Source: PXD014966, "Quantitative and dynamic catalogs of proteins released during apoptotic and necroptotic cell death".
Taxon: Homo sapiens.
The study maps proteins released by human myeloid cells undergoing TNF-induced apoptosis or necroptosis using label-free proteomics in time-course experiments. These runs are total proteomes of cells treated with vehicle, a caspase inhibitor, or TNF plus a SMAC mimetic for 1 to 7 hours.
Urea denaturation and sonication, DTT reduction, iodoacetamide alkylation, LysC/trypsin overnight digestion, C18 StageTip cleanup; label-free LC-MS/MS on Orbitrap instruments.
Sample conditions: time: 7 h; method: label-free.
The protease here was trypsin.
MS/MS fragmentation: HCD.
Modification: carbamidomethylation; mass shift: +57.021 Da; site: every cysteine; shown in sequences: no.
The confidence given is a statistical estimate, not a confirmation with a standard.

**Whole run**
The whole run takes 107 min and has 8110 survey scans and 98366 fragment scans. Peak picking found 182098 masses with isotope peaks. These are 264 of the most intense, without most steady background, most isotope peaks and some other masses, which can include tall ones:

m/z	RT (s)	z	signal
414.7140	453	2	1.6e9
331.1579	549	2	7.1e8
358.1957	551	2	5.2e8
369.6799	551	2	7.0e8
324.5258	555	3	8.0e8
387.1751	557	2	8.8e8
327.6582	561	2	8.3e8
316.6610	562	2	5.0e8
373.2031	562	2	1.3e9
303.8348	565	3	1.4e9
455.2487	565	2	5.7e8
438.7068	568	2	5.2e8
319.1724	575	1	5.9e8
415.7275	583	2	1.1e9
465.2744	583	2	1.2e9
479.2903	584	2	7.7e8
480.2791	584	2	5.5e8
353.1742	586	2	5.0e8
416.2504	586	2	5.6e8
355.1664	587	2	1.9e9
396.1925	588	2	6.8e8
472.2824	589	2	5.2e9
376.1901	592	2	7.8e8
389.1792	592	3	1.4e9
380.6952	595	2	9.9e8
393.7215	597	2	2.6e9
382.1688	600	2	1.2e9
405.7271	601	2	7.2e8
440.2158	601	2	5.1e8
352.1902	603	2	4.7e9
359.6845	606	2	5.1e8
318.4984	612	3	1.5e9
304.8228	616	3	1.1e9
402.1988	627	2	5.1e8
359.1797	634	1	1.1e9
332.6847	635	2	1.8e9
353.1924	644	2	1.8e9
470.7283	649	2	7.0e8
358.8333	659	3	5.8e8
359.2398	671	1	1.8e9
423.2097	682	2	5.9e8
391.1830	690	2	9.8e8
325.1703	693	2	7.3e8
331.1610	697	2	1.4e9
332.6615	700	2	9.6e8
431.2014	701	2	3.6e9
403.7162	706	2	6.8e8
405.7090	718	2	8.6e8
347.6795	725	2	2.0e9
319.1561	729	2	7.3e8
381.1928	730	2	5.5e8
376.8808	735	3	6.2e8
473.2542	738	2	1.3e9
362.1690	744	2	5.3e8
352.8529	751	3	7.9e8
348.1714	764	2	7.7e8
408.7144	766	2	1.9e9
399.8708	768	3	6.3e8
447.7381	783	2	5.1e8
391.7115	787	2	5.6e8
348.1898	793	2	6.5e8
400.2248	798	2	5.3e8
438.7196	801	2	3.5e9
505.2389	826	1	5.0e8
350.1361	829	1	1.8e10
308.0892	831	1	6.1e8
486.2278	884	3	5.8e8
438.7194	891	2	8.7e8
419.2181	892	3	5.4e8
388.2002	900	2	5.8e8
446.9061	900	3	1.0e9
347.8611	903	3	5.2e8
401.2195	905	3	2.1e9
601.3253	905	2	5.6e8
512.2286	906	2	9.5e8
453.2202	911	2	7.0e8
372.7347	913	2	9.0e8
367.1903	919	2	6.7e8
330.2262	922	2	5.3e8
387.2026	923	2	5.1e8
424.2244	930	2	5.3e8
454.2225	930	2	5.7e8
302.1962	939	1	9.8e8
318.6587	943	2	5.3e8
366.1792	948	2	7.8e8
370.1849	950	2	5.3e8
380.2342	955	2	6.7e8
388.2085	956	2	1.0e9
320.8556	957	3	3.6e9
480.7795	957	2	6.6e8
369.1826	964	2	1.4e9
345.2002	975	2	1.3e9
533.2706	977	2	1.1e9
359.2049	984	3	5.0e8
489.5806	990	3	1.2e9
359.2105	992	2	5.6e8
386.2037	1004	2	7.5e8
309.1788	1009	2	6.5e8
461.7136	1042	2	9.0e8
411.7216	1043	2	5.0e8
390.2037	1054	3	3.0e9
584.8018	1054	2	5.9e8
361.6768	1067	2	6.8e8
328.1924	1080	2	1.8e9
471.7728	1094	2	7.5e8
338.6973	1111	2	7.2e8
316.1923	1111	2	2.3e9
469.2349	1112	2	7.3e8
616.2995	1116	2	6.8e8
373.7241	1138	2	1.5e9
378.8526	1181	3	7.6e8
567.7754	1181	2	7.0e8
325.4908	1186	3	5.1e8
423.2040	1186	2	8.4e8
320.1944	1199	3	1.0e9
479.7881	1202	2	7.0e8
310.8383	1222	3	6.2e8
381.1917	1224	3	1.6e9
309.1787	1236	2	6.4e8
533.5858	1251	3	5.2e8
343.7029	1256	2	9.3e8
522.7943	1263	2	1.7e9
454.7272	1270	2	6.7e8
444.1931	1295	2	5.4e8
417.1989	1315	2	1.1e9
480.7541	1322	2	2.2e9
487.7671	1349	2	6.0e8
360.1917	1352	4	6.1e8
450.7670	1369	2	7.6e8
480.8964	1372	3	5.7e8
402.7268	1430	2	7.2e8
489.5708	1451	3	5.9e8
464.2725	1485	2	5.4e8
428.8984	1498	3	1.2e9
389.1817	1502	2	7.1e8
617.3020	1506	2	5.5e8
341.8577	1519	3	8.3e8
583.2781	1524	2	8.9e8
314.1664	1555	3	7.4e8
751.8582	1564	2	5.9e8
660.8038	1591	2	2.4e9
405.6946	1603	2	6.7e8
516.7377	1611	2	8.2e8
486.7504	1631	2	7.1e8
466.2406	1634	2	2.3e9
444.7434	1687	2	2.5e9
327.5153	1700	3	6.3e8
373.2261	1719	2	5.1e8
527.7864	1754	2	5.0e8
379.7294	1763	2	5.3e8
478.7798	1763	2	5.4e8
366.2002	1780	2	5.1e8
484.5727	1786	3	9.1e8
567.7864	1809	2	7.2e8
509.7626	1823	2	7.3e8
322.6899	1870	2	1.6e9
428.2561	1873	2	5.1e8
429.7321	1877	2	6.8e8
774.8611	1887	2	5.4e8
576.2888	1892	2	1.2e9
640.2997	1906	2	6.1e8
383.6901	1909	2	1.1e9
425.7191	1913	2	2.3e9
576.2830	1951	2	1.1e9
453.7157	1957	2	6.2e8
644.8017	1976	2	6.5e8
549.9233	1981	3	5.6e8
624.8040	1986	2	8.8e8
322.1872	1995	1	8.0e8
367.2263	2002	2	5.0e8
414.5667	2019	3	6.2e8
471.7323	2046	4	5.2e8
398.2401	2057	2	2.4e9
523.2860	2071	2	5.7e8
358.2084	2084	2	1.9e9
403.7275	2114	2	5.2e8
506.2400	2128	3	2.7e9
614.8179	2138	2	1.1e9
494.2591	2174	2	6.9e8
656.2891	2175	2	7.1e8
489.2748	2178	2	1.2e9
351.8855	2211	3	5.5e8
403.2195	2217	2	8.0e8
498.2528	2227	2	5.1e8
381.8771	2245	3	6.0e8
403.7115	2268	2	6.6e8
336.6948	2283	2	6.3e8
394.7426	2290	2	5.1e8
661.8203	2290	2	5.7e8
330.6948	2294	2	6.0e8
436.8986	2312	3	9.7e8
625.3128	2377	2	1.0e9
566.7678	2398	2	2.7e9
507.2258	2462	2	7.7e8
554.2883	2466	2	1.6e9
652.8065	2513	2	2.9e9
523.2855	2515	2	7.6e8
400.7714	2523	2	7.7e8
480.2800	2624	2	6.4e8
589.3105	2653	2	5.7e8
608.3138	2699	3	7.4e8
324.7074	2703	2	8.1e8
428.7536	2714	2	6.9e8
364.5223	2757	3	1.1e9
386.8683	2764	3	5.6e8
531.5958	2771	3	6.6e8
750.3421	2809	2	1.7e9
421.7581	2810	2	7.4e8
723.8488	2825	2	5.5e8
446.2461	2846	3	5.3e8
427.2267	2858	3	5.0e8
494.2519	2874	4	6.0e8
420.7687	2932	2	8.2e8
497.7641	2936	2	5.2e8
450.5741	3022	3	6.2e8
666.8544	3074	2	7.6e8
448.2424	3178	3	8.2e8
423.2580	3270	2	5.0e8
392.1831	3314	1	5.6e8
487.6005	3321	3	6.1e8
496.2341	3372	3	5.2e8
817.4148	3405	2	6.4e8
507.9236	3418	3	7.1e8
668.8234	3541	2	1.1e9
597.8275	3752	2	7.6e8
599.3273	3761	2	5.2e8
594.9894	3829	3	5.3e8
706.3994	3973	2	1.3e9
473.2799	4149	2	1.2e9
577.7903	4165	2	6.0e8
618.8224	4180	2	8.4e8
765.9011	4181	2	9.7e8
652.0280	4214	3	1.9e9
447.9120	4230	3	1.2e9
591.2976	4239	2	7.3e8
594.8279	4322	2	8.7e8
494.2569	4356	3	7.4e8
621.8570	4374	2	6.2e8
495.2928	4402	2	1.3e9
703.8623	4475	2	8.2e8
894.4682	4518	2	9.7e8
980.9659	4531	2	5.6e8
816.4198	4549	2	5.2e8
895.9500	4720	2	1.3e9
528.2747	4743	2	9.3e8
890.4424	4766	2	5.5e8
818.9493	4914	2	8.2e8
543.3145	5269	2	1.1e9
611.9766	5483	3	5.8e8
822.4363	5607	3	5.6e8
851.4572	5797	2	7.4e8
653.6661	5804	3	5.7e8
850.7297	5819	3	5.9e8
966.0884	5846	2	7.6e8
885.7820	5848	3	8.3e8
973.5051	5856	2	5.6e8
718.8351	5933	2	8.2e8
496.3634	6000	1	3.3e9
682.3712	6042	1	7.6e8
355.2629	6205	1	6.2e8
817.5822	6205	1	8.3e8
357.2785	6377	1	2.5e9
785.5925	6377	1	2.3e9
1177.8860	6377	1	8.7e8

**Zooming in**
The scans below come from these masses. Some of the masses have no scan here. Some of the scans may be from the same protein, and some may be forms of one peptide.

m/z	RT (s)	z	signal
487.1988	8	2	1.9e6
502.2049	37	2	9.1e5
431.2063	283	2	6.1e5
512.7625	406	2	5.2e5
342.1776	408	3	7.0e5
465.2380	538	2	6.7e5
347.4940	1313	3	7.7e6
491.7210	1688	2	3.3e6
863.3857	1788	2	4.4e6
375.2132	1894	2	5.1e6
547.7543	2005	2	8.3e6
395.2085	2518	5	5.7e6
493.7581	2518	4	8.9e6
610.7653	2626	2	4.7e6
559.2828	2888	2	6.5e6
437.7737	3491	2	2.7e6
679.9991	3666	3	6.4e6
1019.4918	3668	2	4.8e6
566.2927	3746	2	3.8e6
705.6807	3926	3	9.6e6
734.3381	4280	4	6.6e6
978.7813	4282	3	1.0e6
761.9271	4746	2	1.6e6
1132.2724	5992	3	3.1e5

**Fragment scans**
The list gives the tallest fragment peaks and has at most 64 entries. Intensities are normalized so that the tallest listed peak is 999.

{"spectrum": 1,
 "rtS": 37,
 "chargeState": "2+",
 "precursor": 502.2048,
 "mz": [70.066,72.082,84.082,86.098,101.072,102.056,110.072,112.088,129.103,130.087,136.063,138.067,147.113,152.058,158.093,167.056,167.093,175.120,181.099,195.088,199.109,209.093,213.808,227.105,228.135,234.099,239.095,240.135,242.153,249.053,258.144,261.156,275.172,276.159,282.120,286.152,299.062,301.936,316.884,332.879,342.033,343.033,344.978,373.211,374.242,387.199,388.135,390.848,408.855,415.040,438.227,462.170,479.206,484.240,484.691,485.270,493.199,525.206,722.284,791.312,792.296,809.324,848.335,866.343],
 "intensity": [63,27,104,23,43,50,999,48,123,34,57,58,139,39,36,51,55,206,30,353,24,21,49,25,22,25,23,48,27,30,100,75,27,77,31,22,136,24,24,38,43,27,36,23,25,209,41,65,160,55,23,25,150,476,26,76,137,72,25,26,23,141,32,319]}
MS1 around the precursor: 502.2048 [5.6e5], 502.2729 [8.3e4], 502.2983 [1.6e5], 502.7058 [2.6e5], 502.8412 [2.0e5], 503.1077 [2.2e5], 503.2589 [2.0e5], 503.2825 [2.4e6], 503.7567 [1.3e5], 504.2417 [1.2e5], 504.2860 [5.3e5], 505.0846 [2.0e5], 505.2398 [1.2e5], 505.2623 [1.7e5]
Call: HGSQDCGSR [99%]
Source protein: LIM domain-containing protein 1 (LIMD1, Q9UGP4)
Peaks accounted for:
- 101.07: imm. Q
- 110.07: imm. H
- 112.09: imm. R-NH3
- 158.09: y1-NH3
- 167.09: a2
- 175.12: y1
- 195.09: b2
- 282.12: b3
- 479.21: y4
- 493.20: p-H2O 2+
- 525.21: b5
- 722.28: y6
- 791.31: y7-H2O
- 792.30: y7-NH3
- 809.32: y7
- 848.34: y8-H2O
- 866.34: y8

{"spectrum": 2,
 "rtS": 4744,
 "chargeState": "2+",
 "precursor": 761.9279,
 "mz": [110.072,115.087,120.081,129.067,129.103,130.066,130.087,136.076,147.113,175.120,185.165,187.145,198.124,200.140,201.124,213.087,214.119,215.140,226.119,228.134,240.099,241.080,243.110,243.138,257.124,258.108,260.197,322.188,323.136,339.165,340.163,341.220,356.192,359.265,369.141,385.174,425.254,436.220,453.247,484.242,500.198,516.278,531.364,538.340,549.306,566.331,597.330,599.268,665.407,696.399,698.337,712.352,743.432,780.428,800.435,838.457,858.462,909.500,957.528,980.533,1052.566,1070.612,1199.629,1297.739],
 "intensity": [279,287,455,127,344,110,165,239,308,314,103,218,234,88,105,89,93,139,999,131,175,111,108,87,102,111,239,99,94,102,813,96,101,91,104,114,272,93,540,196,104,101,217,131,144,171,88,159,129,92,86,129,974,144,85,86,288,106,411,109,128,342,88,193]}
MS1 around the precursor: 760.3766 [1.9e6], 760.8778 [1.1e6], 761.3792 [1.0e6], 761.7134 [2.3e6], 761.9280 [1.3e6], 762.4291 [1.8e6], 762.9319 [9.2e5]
Call: PQNLLVDPDTAVLK [99%]
Source protein: Glycogen synthase kinase-3 alpha (GSK3A, P49840)
Peaks accounted for:
- 129.10: y1-H2O
- 130.09: y1-NH3
- 147.11: y1
- 198.12: a2
- 200.14: internal NL-CO
- 213.09: internal DP
- 226.12: b2
- 228.13: internal NL
- 243.11: internal QN
- 260.20: y2
- 323.14: b3-NH3
- 340.16: b3
- 341.22: internal NLL
- 356.19: internal QNL
- 359.27: y3
- 385.17: internal PDTA
- 425.25: a4
- 436.22: b4-NH3
- 453.25: b4
- 484.24: internal PDTAV
- 538.34: a5
- 549.31: b5-NH3
- 566.33: b5
- 597.33: internal PDTAVL
- 743.43: y7
- 780.43: b7
- 858.46: y8
- 957.53: y9
- 1070.61: y10
- 1297.74: y12

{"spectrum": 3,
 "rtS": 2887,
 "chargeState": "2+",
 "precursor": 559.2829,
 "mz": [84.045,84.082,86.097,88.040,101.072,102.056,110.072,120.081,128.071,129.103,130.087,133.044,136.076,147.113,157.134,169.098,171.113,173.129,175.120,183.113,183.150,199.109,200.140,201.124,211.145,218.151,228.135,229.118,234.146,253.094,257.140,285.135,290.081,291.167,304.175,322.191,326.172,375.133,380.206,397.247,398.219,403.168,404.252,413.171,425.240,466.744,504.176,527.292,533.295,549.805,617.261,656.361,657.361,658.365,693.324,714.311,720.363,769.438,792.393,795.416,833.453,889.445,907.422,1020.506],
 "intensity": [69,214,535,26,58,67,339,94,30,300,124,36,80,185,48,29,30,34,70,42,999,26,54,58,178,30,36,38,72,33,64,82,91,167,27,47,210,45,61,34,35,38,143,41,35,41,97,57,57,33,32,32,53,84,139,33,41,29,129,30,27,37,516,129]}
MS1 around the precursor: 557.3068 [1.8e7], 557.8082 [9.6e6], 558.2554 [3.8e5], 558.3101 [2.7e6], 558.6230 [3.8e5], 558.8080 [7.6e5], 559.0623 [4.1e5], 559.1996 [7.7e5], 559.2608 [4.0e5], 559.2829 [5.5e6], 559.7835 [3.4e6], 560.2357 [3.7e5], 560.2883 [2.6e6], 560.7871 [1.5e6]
Call: no peptide assigned

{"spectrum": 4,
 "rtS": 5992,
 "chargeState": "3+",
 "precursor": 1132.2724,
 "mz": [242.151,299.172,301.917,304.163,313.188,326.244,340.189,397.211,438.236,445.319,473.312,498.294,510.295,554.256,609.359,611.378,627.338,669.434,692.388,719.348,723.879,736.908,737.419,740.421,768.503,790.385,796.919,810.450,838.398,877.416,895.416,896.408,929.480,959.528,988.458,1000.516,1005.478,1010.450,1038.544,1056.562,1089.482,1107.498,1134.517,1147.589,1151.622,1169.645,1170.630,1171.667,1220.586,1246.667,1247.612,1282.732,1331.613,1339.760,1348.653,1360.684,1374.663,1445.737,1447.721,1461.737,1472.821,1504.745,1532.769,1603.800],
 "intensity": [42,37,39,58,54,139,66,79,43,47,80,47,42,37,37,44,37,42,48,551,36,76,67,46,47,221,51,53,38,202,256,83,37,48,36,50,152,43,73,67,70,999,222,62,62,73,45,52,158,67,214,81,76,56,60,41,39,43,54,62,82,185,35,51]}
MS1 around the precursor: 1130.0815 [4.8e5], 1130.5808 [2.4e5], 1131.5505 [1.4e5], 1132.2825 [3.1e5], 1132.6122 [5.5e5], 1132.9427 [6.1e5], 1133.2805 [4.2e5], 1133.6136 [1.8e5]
Call: LLAEALESQTLLGPLELVGSLLEQSAPW[+3.9949]QER [85%]
Source protein: Gasdermin-D (GSDMD, P57764)
Peaks accounted for:
- 304.16: y2
- 340.19: internal PLE
- 397.21: internal GPLE
- 498.29: b5
- 609.36: internal PLELVG
- 611.38: b6
- 719.35: y5
- 740.42: b7
- 790.39: y6
- 877.42: y7
- 988.46: y8-NH3
- 1005.48: y8
- 1038.54: b10-H2O
- 1056.56: b10
- 1134.52: y9
- 1151.62: b11-H2O
- 1169.65: b11
- 1247.61: y10
- 1282.73: b12
- 1339.76: b13
- 1360.68: y11
- 1447.72: y12
- 1504.75: y13
- 1603.80: y14

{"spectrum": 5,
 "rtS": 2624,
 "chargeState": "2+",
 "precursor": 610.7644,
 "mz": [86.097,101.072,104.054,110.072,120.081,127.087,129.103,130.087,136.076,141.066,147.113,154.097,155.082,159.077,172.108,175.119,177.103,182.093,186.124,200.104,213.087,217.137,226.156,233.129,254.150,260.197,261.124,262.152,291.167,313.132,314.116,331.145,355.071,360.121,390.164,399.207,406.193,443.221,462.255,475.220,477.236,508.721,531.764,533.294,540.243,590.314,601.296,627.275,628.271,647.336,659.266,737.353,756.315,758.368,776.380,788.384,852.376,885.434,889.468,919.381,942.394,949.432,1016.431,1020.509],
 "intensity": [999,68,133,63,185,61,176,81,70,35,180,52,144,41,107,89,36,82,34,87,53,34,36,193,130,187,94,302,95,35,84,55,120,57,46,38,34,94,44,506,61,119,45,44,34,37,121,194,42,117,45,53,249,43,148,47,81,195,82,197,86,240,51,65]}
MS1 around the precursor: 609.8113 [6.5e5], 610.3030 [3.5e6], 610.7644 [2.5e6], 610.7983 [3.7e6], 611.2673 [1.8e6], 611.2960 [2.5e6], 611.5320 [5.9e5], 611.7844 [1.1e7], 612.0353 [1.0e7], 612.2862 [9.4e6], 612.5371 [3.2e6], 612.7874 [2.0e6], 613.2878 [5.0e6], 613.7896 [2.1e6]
Call: FGPYESYDSR [99%]
Source protein: DBIRD complex subunit ZNF326 (ZNF326, Q5BKZ1)
Peaks accounted for:
- 120.08: imm. F
- 136.08: imm. Y
- 175.12: y1
- 177.10: a2
- 262.15: y2
- 390.16: internal PYE
- 508.72: y8 2+
- 540.24: y4
- 627.28: y5
- 756.32: y6
- 919.38: y7
- 1016.43: y8
Looks chimeric with: GTIPDM[+15.9949]IADSGK [z=2] - y1 147.11, b2 159.08, y3 291.17, y4 406.19, y6 590.31, y7 737.35, y8 852.38, y9 949.43

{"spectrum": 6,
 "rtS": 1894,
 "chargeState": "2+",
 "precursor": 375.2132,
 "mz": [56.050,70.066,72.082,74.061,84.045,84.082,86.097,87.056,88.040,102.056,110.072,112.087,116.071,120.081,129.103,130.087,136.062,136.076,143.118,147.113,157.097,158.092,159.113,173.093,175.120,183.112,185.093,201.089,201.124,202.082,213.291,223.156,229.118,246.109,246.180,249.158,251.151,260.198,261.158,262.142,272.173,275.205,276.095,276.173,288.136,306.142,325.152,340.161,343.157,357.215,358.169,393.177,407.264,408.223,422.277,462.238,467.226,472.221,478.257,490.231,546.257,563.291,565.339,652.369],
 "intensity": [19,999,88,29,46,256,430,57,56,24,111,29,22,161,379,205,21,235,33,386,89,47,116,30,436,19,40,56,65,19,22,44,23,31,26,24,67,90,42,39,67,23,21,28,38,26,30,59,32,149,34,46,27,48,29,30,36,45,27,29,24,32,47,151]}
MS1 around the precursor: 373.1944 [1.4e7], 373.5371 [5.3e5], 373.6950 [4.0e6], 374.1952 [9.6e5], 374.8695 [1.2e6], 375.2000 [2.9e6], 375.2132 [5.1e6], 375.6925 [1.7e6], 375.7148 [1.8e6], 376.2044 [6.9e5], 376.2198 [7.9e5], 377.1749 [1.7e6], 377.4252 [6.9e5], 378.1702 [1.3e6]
Call: PSGTFIK [95%]
Source protein: DBIRD complex subunit ZNF326 (ZNF326, Q5BKZ1)
Peaks accounted for:
- 70.07: imm. P
- 74.06: imm. T
- 84.08: imm. K-NH3
- 86.10: imm. L/I
- 120.08: imm. F
- 129.10: y1-H2O
- 130.09: y1-NH3
- 147.11: y1
- 157.10: a2
- 185.09: b2
- 246.11: internal SGT
- 260.20: y2
- 261.16: internal FI
- 325.15: b4-H2O
- 393.18: internal SGTF
- 407.26: y3
- 462.24: a5
- 472.22: b5-H2O
- 490.23: b5
- 565.34: y5
- 652.37: y6

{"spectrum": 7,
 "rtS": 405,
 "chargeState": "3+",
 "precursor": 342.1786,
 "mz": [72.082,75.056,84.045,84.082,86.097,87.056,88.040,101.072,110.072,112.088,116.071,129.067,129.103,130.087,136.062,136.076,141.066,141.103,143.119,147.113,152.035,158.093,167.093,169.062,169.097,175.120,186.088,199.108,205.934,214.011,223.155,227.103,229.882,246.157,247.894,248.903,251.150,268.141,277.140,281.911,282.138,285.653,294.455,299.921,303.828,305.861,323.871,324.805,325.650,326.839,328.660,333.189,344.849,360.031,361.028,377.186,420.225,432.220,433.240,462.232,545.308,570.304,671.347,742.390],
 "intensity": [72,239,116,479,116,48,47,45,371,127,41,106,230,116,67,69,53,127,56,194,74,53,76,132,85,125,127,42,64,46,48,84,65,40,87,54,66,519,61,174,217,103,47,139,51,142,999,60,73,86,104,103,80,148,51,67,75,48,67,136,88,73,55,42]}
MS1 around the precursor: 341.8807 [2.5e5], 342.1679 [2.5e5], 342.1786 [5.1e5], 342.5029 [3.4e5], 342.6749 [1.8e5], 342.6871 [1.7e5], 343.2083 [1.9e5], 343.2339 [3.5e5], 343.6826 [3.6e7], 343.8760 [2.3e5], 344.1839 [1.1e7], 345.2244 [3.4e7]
Call: GQPATHGQTK [99%]
Source protein: Large ribosomal subunit protein uL3m (MRPL3, P09001)
Peaks accounted for:
- 84.05: imm. Q-NH3
- 84.08: imm. K-NH3
- 101.07: imm. Q
- 110.07: imm. H
- 116.07: y2-NH3 2+
- 129.10: y1-H2O
- 130.09: y1-NH3
- 147.11: y1
- 158.09: a2
- 169.06: b2-NH3
- 186.09: b2
- 277.14: y5-NH3 2+
- 285.65: y5 2+
- 420.23: y8 2+
- 433.24: y4
- 570.30: y5
- 671.35: y6
- 742.39: y7

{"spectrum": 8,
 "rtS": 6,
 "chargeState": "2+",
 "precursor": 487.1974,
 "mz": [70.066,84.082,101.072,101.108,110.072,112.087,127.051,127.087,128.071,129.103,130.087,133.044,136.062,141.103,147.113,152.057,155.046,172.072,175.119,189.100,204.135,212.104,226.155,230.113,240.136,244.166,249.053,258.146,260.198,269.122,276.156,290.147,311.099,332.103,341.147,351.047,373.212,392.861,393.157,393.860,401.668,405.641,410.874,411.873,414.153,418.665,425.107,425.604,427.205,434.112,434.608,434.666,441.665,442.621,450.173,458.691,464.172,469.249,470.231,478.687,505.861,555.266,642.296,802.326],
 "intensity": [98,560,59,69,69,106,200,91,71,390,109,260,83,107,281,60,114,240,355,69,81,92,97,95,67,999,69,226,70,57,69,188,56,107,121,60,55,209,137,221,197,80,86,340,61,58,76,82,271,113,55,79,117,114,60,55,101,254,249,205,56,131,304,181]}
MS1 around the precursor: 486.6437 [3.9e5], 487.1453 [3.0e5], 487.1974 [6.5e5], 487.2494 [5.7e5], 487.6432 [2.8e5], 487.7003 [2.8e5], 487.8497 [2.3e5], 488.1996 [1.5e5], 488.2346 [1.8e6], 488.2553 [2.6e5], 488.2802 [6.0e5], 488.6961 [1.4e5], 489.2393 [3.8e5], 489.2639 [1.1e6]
Call: GNCSQHDR [99%]
Source protein: Protein pelota homolog (PELO, Q9BRX2)
Peaks accounted for:
- 101.07: imm. Q
- 110.07: imm. H
- 112.09: imm. R-NH3
- 133.04: imm. C(cam)
- 155.05: b2-NH3
- 172.07: b2
- 175.12: y1
- 290.15: y2
- 332.10: b3
- 393.16: y6-NH3 2+
- 401.67: y6 2+
- 427.21: y3
- 450.17: y7-NH3 2+
- 458.69: y7 2+
- 478.69: p-NH3 2+
- 555.27: y4
- 642.30: y5
- 802.33: y6

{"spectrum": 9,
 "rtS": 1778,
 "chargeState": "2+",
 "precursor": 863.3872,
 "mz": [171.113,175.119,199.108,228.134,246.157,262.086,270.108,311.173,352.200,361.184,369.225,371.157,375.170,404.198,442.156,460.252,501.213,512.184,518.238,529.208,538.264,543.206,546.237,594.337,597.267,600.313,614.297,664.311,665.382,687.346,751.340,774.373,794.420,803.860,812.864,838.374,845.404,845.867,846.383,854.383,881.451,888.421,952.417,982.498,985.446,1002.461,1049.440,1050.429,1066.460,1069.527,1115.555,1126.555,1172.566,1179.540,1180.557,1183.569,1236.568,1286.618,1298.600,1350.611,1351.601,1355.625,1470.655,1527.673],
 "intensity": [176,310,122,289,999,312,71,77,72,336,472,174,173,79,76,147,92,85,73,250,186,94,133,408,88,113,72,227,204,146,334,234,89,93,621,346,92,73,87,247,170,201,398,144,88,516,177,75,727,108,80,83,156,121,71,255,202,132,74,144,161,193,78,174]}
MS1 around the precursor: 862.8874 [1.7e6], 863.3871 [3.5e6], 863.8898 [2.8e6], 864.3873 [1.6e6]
Call: TPGN[+0.9840]GDGGSTSEAPQPPR [99%]
Source protein: Mortality factor 4-like protein 2 (MORF4L2, Q15014)
Peaks accounted for:
- 171.11: a2
- 175.12: y1
- 199.11: b2
- 228.13: a3
- 270.11: internal PGN[+0.9840]
- 352.20: y3-NH3
- 369.23: y3
- 371.16: b4
- 442.16: internal PGN[+0.9840]GD
- 543.21: b6
- 594.34: y5
- 665.38: y6
- 794.42: y7
- 803.86: y17-H2O 2+
- 812.86: y17 2+
- 854.38: p-H2O 2+
- 881.45: y8
- 982.50: y9
- 1069.53: y10
- 1126.56: y11
- 1183.57: y12
- 1298.60: y13
- 1355.63: y14
- 1470.66: y15
- 1527.67: y16

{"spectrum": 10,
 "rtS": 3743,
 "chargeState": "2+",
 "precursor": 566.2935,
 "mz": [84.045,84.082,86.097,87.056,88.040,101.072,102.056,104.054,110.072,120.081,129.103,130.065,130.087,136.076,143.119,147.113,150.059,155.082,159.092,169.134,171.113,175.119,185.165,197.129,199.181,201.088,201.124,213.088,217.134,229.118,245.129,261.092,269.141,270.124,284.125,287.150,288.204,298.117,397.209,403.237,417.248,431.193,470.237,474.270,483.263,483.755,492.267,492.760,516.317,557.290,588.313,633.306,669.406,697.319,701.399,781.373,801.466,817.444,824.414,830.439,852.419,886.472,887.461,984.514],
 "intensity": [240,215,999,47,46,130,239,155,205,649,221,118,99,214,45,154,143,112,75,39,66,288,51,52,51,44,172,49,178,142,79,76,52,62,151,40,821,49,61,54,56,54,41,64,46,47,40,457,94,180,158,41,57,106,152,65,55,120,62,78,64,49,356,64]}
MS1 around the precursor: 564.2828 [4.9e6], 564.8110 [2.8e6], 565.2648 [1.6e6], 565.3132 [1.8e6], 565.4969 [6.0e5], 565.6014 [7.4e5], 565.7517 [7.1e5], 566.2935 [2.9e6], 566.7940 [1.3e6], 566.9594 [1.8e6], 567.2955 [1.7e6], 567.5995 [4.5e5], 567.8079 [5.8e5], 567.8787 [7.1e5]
Call: QWDSVVLER [60%]
Source protein: Protein pelota homolog (PELO, Q9BRX2), if the peptide is right
Peaks accounted for:
- 84.05: imm. E-H2O
- 86.10: imm. L/I
- 88.04: imm. D
- 101.07: a1
- 102.06: imm. E
- 159.09: imm. W
- 175.12: y1
- 287.15: a2
- 298.12: b2-NH3
- 417.25: y3
- 516.32: y4
- 557.29: p-H2O 2+
- 697.32: b6-H2O
- 817.44: y7

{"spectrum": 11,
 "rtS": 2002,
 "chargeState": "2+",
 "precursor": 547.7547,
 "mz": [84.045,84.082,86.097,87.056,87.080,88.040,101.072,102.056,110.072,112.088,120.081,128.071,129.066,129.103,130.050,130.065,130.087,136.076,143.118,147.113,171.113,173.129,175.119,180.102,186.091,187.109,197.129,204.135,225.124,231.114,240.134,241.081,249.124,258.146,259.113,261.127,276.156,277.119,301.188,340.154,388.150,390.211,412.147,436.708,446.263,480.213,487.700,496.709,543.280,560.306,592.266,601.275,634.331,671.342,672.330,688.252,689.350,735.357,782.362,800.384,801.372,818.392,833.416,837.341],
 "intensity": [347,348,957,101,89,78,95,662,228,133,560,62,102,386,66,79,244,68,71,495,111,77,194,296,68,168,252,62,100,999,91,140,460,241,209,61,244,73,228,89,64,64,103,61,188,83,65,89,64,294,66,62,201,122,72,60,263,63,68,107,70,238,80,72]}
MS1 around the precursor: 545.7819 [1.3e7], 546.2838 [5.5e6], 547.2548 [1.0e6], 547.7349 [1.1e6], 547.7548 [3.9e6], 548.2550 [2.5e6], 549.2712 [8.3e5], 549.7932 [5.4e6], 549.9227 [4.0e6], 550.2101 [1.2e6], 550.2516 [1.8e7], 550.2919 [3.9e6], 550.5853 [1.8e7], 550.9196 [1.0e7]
Call: EFEENGLEK [99%]
Source protein: 17S U2 SnRNP complex component HTATSF1 (HTATSF1, O43719)
Peaks accounted for:
- 84.05: imm. E-H2O
- 84.08: imm. K-NH3
- 86.10: imm. L/I
- 87.06: imm. N
- 102.06: a1
- 120.08: imm. F
- 129.10: y1-H2O
- 130.09: y1-NH3
- 143.12: internal GL-CO
- 147.11: y1
- 171.11: internal GL
- 249.12: a2
- 258.15: y2-H2O
- 276.16: y2
- 277.12: b2
- 388.15: b3-H2O
- 446.26: y4
- 543.28: y5-NH3
- 560.31: y5
- 671.34: y6-H2O
- 689.35: y6
- 800.38: y7-H2O
- 801.37: y7-NH3
- 818.39: y7

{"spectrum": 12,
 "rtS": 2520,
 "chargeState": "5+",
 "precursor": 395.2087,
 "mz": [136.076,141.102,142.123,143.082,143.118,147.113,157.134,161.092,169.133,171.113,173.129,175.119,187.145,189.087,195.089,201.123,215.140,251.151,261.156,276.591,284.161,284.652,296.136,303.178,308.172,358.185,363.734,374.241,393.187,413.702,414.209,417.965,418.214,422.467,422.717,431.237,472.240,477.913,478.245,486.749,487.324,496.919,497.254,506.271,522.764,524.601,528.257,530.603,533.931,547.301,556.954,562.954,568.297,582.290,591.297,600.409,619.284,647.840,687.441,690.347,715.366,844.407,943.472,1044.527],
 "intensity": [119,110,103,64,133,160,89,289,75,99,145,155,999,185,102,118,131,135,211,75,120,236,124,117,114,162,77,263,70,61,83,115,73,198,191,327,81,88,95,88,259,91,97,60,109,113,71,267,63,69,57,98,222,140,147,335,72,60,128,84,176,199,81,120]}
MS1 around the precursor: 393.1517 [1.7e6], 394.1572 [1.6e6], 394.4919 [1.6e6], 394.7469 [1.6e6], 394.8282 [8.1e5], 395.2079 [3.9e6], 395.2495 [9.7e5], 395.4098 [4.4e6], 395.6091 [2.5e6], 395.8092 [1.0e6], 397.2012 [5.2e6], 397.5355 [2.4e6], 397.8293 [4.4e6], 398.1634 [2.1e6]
Call: TIAPTGHLHTVEFHQQR [99%]
Source protein: tRNA (adenine(58)-N(1))-methyltransferase catalytic subunit TRMT61A (TRMT61A, Q96FX7)
Peaks accounted for:
- 173.13: internal TV-CO
- 175.12: y1
- 187.15: a2
- 195.09: internal GH
- 201.12: internal TV
- 215.14: b2
- 251.15: internal HL
- 284.65: y4 2+
- 296.14: internal TGH
- 303.18: y2
- 308.17: internal GHL
- 358.19: y5 2+
- 393.19: internal PTGH
- 413.70: y6-H2O 2+
- 414.21: y3-NH3
- 431.24: y3
- 472.24: y7 2+
- 477.91: y11 3+
- 478.25: y11 3+ 13C
- 496.92: y12 3+
- 497.25: y12 3+ 13C
- 506.27: b10-H2O 2+
- 522.76: y8 2+
- 530.60: y13 3+
- 562.95: y14 3+
- 568.30: y4
- 582.29: y9-H2O 2+
- 591.30: y9 2+
- 647.84: y10 2+
- 715.37: y5
- 844.41: y6
- 943.47: y7
- 1044.53: y8

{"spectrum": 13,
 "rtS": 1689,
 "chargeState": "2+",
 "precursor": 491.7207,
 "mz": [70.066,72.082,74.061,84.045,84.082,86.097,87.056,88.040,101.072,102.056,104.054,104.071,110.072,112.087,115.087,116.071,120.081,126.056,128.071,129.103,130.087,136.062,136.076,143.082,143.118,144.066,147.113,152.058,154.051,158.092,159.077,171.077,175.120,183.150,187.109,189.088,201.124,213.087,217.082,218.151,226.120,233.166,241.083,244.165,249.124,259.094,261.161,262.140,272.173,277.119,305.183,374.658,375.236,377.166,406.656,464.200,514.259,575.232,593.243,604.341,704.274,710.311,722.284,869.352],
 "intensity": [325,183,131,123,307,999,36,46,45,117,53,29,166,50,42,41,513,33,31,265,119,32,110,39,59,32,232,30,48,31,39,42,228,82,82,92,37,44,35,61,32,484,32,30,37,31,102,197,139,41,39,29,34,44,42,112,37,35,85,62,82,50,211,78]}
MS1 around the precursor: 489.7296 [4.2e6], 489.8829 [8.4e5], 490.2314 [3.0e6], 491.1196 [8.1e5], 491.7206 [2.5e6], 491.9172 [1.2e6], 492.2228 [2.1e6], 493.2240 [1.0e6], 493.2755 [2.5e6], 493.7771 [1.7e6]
Call: LFEESDDK [99%]
Source protein: 17S U2 SnRNP complex component HTATSF1 (HTATSF1, O43719)
Peaks accounted for:
- 84.05: imm. E-H2O
- 84.08: imm. K-NH3
- 86.10: imm. L/I
- 88.04: imm. D
- 102.06: imm. E
- 120.08: imm. F
- 129.10: y1-H2O
- 130.09: y1-NH3
- 147.11: y1
- 189.09: internal ES-CO
- 217.08: internal ES
- 233.17: a2
- 241.08: internal EE-H2O
- 249.12: internal FE-CO
- 259.09: internal EE
- 261.16: b2
- 262.14: y2
- 277.12: internal FE
- 377.17: y3
- 464.20: y4
- 575.23: y5-H2O
- 593.24: y5
- 704.27: y6-H2O
- 722.28: y6
- 869.35: y7

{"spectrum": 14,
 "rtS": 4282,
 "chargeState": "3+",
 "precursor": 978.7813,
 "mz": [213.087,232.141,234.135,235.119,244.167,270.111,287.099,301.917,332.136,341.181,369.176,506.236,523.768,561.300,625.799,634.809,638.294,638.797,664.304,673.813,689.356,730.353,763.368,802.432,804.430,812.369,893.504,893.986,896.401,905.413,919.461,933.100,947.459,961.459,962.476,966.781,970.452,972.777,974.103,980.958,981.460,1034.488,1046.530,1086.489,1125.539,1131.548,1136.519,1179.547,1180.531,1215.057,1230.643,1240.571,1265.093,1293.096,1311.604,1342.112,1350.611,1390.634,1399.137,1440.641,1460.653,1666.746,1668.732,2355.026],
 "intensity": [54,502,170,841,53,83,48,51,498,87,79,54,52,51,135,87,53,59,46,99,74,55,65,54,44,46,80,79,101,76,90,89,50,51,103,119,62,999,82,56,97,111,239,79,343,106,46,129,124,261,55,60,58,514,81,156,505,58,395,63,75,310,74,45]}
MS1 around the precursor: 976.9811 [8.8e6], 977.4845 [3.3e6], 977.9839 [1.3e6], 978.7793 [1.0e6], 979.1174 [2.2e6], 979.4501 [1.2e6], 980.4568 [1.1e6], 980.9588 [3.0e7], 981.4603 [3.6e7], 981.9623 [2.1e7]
Call: HPDGVASVSFRDPEEADYCIQTLDGR [99%]
Source protein: 17S U2 SnRNP complex component HTATSF1 (HTATSF1, O43719)
Peaks accounted for:
- 213.09: internal PD
- 232.14: y2
- 235.12: b2
- 270.11: internal PDG
- 332.14: b3-H2O
- 369.18: internal PDGV
- 506.24: b5
- 561.30: y5
- 625.80: b12-H2O 2+
- 634.81: b12 2+
- 664.30: b7
- 689.36: y6
- 763.37: b8
- 802.43: y7
- 812.37: b15 2+
- 896.40: b17-H2O 2+
- 905.41: b17 2+
- 933.10: y25 3+
- 962.48: y8
- 972.78: p-H2O 3+
- 1086.49: y18 2+
- 1125.54: y9
- 1179.55: y20 2+
- 1215.06: y21 2+
- 1240.57: y10
- 1293.10: y23 2+
- 1311.60: y11
- 1342.11: y24-NH3 2+
- 1350.61: y24 2+
- 1390.63: y25-NH3 2+
- 1399.14: y25 2+
- 1440.64: y12
- 1666.75: y14

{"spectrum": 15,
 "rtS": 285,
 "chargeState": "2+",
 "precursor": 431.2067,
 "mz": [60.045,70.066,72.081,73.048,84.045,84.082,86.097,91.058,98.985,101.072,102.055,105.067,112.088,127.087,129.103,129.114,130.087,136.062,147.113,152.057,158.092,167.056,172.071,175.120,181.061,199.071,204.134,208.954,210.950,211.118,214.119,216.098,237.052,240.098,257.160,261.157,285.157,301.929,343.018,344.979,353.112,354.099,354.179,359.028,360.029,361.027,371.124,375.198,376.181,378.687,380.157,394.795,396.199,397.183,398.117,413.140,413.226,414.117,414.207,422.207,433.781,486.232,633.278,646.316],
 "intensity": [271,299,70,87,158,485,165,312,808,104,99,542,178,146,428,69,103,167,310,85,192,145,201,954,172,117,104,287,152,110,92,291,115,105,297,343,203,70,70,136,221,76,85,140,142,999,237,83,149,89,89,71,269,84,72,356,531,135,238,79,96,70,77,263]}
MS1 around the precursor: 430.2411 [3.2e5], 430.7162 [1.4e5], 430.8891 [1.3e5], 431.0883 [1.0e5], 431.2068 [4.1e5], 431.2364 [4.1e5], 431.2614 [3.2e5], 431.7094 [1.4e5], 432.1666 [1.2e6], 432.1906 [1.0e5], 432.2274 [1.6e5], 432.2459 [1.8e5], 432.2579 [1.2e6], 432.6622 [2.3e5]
Call: SQGNVDNK [90%]
Source protein: Mortality factor 4-like protein 2 (MORF4L2, Q15014)
Peaks accounted for:
- 60.05: a1
- 72.08: imm. V
- 84.05: imm. Q-NH3
- 84.08: imm. K-NH3
- 101.07: imm. Q
- 129.10: y1-H2O
- 130.09: y1-NH3
- 147.11: y1
- 199.07: b2-NH3
- 216.10: b2
- 261.16: y2
- 376.18: y3
- 378.69: y7-H2O 2+
- 422.21: p-H2O 2+
- 486.23: b5
- 646.32: y6

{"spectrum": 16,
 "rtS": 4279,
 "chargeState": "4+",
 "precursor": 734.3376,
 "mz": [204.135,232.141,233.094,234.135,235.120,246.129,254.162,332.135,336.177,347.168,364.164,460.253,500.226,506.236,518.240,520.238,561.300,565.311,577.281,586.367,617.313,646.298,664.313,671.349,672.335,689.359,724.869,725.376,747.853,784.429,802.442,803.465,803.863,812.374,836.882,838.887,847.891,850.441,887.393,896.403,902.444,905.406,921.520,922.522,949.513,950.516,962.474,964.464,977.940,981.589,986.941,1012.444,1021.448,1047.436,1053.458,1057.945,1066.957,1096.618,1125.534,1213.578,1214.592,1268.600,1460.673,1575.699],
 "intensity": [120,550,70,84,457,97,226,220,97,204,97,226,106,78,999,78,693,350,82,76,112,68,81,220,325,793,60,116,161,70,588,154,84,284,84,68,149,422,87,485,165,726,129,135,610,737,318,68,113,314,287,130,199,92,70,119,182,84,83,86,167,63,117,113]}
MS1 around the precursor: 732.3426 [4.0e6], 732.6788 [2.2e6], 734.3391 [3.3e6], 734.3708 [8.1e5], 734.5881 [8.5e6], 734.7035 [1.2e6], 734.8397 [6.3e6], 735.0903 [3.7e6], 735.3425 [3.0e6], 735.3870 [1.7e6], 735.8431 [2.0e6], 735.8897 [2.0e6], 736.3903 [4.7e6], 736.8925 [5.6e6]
The same neutral mass as scan 14, in a different charge state and at about the same time. The peaks in common include that scan's b15 2+, b17 2+, y2, y5, y6, y7, y8 and y9.
Call: HPDGVASVSFRDPEEADYCIQTLDGR [99%]
Source protein: 17S U2 SnRNP complex component HTATSF1 (HTATSF1, O43719)
Peaks accounted for:
- 232.14: y2
- 235.12: b2
- 332.14: b3-H2O
- 336.18: y6-H2O 2+
- 347.17: y3
- 460.25: y4
- 506.24: b5
- 561.30: y5
- 646.30: b7-H2O
- 664.31: b7
- 671.35: y6-H2O
- 672.34: y6-NH3
- 689.36: y6
- 747.85: b14 2+
- 784.43: y7-H2O
- 802.44: y7
- 803.86: b15-NH3 2+
- 812.37: b15 2+
- 838.89: b16-H2O 2+
- 847.89: b16 2+
- 896.40: b17-H2O 2+
- 905.41: b17 2+
- 962.47: y8
- 977.94: b18-H2O 2+
- 986.94: b18 2+
- 1057.95: b19-H2O 2+
- 1066.96: b19 2+
- 1125.53: y9
- 1268.60: b12

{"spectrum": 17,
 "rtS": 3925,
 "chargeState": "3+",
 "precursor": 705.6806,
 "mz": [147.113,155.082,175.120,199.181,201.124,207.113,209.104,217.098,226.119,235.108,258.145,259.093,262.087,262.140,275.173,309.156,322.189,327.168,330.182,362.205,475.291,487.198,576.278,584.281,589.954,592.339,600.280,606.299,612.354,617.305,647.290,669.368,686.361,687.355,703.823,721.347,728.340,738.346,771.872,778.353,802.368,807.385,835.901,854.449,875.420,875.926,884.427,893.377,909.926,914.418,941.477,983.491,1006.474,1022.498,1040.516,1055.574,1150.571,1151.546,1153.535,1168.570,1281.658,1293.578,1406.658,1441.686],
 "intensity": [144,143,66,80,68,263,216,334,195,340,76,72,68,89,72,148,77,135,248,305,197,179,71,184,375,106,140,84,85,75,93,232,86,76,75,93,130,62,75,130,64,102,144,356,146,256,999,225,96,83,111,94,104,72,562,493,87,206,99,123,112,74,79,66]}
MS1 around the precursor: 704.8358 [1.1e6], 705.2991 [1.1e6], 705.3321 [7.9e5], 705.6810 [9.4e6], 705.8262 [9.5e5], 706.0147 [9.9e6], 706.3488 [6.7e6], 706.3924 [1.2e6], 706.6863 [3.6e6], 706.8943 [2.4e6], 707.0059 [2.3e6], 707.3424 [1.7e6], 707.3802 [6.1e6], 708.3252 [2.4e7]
Call: FSLPGATCLQGEGQGHLSQK [99%]
Source protein: Gasdermin-D (GSDMD, P57764)
Peaks accounted for:
- 147.11: y1
- 155.08: internal PG
- 201.12: internal SL
- 207.11: a2
- 217.10: b2-H2O
- 226.12: internal PGA
- 235.11: b2
- 258.15: y2-NH3
- 262.09: internal TC
- 275.17: y2
- 327.17: internal PGAT
- 330.18: b3-H2O
- 362.21: y3
- 475.29: y4
- 487.20: internal PGATC
- 576.28: y11-NH3 2+
- 589.95: y17 3+
- 600.28: internal PGATCL
- 669.37: y6
- 721.35: y13 2+
- 771.87: y14 2+
- 807.39: y15 2+
- 835.90: y16 2+
- 854.45: y8
- 875.42: y17-H2O 2+
- 875.93: y17-H2O 2+ 13C
- 884.43: y17 2+
- 983.49: y9
- 1022.50: y10-H2O
- 1040.52: y10
- 1150.57: y11-H2O
- 1151.55: y11-NH3
- 1168.57: y11
- 1281.66: y12
- 1441.69: y13

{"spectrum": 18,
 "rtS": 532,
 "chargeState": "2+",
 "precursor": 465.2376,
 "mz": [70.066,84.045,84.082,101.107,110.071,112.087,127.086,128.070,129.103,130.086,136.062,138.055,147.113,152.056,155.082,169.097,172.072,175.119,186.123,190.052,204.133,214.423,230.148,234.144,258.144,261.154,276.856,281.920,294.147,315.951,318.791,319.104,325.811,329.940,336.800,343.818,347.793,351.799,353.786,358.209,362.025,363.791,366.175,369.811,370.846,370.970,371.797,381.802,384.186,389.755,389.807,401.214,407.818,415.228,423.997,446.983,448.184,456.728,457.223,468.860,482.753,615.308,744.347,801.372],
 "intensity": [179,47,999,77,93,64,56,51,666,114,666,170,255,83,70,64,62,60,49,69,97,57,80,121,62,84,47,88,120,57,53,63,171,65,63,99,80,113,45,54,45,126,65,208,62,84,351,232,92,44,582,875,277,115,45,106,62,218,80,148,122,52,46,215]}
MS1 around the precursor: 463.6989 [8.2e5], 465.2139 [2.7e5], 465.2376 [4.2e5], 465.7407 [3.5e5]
Call: KGEAEGPGGK [99%]
Source protein: Histone-lysine N-methyltransferase 2D (KMT2D, O14686)
Peaks accounted for:
- 70.07: imm. P
- 84.05: imm. E-H2O
- 84.08: imm. K-NH3
- 101.11: a1
- 129.10: y1-H2O
- 130.09: y1-NH3
- 147.11: y1
- 169.10: b2-NH3
- 186.12: b2
- 204.13: y2
- 261.15: y3
- 358.21: y4
- 415.23: y5
- 615.31: y7
- 744.35: y8
- 801.37: y9

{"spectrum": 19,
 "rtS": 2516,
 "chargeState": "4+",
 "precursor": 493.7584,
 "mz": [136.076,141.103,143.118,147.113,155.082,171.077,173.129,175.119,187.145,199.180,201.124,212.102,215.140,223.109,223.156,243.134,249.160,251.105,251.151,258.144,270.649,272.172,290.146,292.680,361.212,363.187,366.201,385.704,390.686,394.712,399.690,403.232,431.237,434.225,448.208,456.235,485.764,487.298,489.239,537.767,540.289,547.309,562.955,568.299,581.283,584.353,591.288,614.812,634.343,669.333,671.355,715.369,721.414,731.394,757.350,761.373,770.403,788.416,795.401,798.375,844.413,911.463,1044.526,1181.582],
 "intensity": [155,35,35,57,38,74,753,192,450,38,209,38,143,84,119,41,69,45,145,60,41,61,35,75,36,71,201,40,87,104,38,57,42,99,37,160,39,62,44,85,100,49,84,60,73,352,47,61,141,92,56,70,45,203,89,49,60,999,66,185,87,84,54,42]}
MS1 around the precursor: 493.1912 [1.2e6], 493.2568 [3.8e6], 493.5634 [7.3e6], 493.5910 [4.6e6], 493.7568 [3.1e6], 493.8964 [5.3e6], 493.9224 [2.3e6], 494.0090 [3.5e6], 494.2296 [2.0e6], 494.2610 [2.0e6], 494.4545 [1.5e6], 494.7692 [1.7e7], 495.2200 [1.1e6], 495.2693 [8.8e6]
Same neutral mass as scan 12, in a different charge state and at about the same time. The peaks in common include that scan's b2, y1, y3, y4, y5, y6, y8 and y14 3+.
Call: TIAPTGHLHTVEFHQQR [99%]
Source protein: tRNA (adenine(58)-N(1))-methyltransferase catalytic subunit TRMT61A (TRMT61A, Q96FX7)
Peaks accounted for:
- 175.12: y1
- 187.15: a2
- 215.14: b2
- 431.24: y3
- 562.96: y14 3+
- 568.30: y4
- 715.37: y5
- 795.40: y13 2+
- 844.41: y6
- 1044.53: y8
- 1181.58: y9
Looks chimeric with: ESTSYIEEHIDR [z=3] - y2 290.15, y3 403.23, y4 540.29, y5 669.33, y6 798.38, y7 911.46

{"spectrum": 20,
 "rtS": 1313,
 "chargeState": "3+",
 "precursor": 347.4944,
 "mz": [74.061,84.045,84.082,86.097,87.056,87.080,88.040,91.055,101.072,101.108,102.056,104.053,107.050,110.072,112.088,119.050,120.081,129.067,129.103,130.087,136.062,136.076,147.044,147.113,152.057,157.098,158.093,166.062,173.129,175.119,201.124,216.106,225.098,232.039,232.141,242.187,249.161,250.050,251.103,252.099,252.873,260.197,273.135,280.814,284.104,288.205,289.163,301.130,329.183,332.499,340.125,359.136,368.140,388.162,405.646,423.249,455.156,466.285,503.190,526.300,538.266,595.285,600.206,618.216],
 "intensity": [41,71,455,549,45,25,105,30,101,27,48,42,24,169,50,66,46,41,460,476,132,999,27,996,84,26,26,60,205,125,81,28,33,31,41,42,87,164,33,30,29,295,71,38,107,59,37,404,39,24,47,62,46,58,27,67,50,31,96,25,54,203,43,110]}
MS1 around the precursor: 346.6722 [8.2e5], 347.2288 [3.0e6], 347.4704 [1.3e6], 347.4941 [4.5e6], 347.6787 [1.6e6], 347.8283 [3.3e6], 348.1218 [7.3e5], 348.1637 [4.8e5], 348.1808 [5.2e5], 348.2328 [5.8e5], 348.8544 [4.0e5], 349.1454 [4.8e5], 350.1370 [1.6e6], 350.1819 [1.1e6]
Call: YHSDDYIK [99%]
Source protein: Histone deacetylase 1 (HDAC1, Q13547)
Peaks accounted for:
- 74.06: y1 2+
- 84.08: imm. K-NH3
- 86.10: imm. L/I
- 88.04: imm. D
- 101.11: imm. K
- 110.07: imm. H
- 129.10: y1-H2O
- 130.09: y1-NH3
- 136.08: imm. Y
- 147.11: y1
- 225.10: internal HS
- 242.19: y2-H2O
- 252.10: b4 2+
- 260.20: y2
- 273.14: a2
- 301.13: b2
- 340.13: internal HSD
- 388.16: b3
- 455.16: internal HSDD
- 503.19: b4
- 600.21: b5-H2O
- 618.22: b5

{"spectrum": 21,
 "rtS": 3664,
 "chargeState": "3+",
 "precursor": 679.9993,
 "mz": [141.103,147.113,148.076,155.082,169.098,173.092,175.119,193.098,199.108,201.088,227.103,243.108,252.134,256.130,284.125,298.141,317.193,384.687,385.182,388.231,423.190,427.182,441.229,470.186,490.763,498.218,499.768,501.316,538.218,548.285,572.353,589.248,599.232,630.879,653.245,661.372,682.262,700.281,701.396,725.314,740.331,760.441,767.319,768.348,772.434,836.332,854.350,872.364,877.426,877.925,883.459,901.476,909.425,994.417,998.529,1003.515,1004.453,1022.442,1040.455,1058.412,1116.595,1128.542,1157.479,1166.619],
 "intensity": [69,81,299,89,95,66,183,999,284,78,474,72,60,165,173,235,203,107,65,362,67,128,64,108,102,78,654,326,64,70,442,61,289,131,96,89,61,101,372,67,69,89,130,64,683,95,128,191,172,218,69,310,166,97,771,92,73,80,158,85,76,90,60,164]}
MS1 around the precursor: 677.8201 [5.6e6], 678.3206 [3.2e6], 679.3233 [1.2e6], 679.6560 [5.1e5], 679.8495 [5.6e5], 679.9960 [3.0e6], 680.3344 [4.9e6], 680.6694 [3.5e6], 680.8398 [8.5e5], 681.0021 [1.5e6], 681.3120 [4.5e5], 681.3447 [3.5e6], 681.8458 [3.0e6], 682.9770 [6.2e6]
Call: ATTPADGEEPAPEAEALAAAR [99%]
Source protein: EKC/KEOPS complex subunit TP53RK (TP53RK, Q96S44)
Peaks accounted for:
- 141.10: internal PA-CO
- 155.08: b2-H2O
- 169.10: internal PA
- 173.09: b2
- 175.12: y1
- 199.11: internal TP
- 201.09: internal EA
- 227.10: internal EP
- 256.13: b3-H2O
- 284.13: internal PAD
- 298.14: internal EPA
- 317.19: y3
- 388.23: y4
- 427.18: internal EEPA
- 470.19: internal PADGE
- 490.76: y10-H2O 2+
- 498.22: internal PEAEA
- 499.77: y10 2+
- 501.32: y5
- 572.35: y6
- 599.23: internal PADGEE
- 701.40: y7
- 725.31: b8-H2O
- 772.43: y8
- 854.35: b9-H2O
- 872.36: b9
- 883.46: y9-H2O
- 901.48: y9
- 998.53: y10
- 1022.44: b11-H2O
- 1040.46: b11
- 1166.62: y12

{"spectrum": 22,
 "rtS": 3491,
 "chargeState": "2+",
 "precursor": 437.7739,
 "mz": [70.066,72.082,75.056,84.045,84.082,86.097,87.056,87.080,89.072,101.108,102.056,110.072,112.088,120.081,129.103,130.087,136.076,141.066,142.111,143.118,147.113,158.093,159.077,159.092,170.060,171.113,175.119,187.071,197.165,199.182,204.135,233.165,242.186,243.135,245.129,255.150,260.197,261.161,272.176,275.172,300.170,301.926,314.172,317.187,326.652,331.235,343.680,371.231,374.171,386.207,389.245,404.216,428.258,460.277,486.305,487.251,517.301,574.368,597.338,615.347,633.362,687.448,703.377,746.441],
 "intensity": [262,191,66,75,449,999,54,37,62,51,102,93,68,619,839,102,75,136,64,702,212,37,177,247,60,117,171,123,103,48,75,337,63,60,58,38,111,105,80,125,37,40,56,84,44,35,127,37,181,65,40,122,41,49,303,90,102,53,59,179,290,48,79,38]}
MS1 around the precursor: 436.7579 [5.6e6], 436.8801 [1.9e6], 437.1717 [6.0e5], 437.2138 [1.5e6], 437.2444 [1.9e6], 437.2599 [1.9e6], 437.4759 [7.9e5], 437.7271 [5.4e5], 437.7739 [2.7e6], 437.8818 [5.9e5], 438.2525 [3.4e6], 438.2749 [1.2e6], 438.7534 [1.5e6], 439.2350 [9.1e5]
Call: KLPFEIK [98%]
Source protein: Aspartate--tRNA ligase, mitochondrial (DARS2, Q6PI48)
Peaks accounted for:
- 70.07: imm. P
- 84.05: imm. E-H2O
- 84.08: imm. K-NH3
- 86.10: imm. L/I
- 101.11: a1
- 102.06: imm. E
- 120.08: imm. F
- 129.10: y1-H2O
- 130.09: y1-NH3
- 147.11: y1
- 242.19: b2
- 260.20: y2
- 317.19: y5 2+
- 371.23: y3-H2O
- 374.17: internal PFE
- 389.25: y3
- 486.31: b4
- 597.34: b5-H2O
- 615.35: b5
- 633.36: y5
- 746.44: y6

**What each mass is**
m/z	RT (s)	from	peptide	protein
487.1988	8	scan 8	GNCSQHDR	PELO
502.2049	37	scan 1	HGSQDCGSR	LIMD1
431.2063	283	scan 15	SQGNVDNK	MORF4L2
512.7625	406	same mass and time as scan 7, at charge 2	GQPATHGQTK	MRPL3
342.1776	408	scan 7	GQPATHGQTK	MRPL3
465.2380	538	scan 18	KGEAEGPGGK	KMT2D
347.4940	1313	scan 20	YHSDDYIK	HDAC1
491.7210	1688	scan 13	LFEESDDK	HTATSF1
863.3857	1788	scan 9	TPGN[+0.9840]GDGGSTSEAPQPPR	MORF4L2
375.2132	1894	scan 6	PSGTFIK	ZNF326
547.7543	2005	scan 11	EFEENGLEK	HTATSF1
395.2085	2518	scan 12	TIAPTGHLHTVEFHQQR	TRMT61A
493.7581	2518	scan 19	TIAPTGHLHTVEFHQQR	TRMT61A
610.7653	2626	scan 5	FGPYESYDSR	ZNF326
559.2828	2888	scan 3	no label	-
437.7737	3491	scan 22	KLPFEIK	DARS2
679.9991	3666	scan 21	ATTPADGEEPAPEAEALAAAR	TP53RK
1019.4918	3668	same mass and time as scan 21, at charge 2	ATTPADGEEPAPEAEALAAAR	TP53RK
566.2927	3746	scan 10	QWDSVVLER (uncertain)	PELO, if the peptide is right
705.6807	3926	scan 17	FSLPGATCLQGEGQGHLSQK	GSDMD
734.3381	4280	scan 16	HPDGVASVSFRDPEEADYCIQTLDGR	HTATSF1
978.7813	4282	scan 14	HPDGVASVSFRDPEEADYCIQTLDGR	HTATSF1
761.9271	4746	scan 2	PQNLLVDPDTAVLK	GSK3A
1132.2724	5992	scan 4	LLAEALESQTLLGPLELVGSLLEQSAPW[+3.9949]QER	GSDMD

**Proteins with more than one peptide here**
- Scans 4 and 17: 2 peptides of Gasdermin-D (GSDMD, P57764). These scans cover residues 184-203 and 388-418 of its 484 residues.
- Scans 5 and 6: 2 peptides of DBIRD complex subunit ZNF326 (ZNF326, Q5BKZ1). These scans cover residues 71-80 and 248-254 of its 582 residues.
- Scans 9 and 15: 2 peptides of Mortality factor 4-like protein 2 (MORF4L2, Q15014). These scans cover residues 82-99 and 168-175 of its 288 residues.
- Scans 11, 13, 14 and 16: 3 peptides of 17S U2 SnRNP complex component HTATSF1 (HTATSF1, O43719). These scans cover residues 310-335, 564-572 and 672-679 of its 755 residues.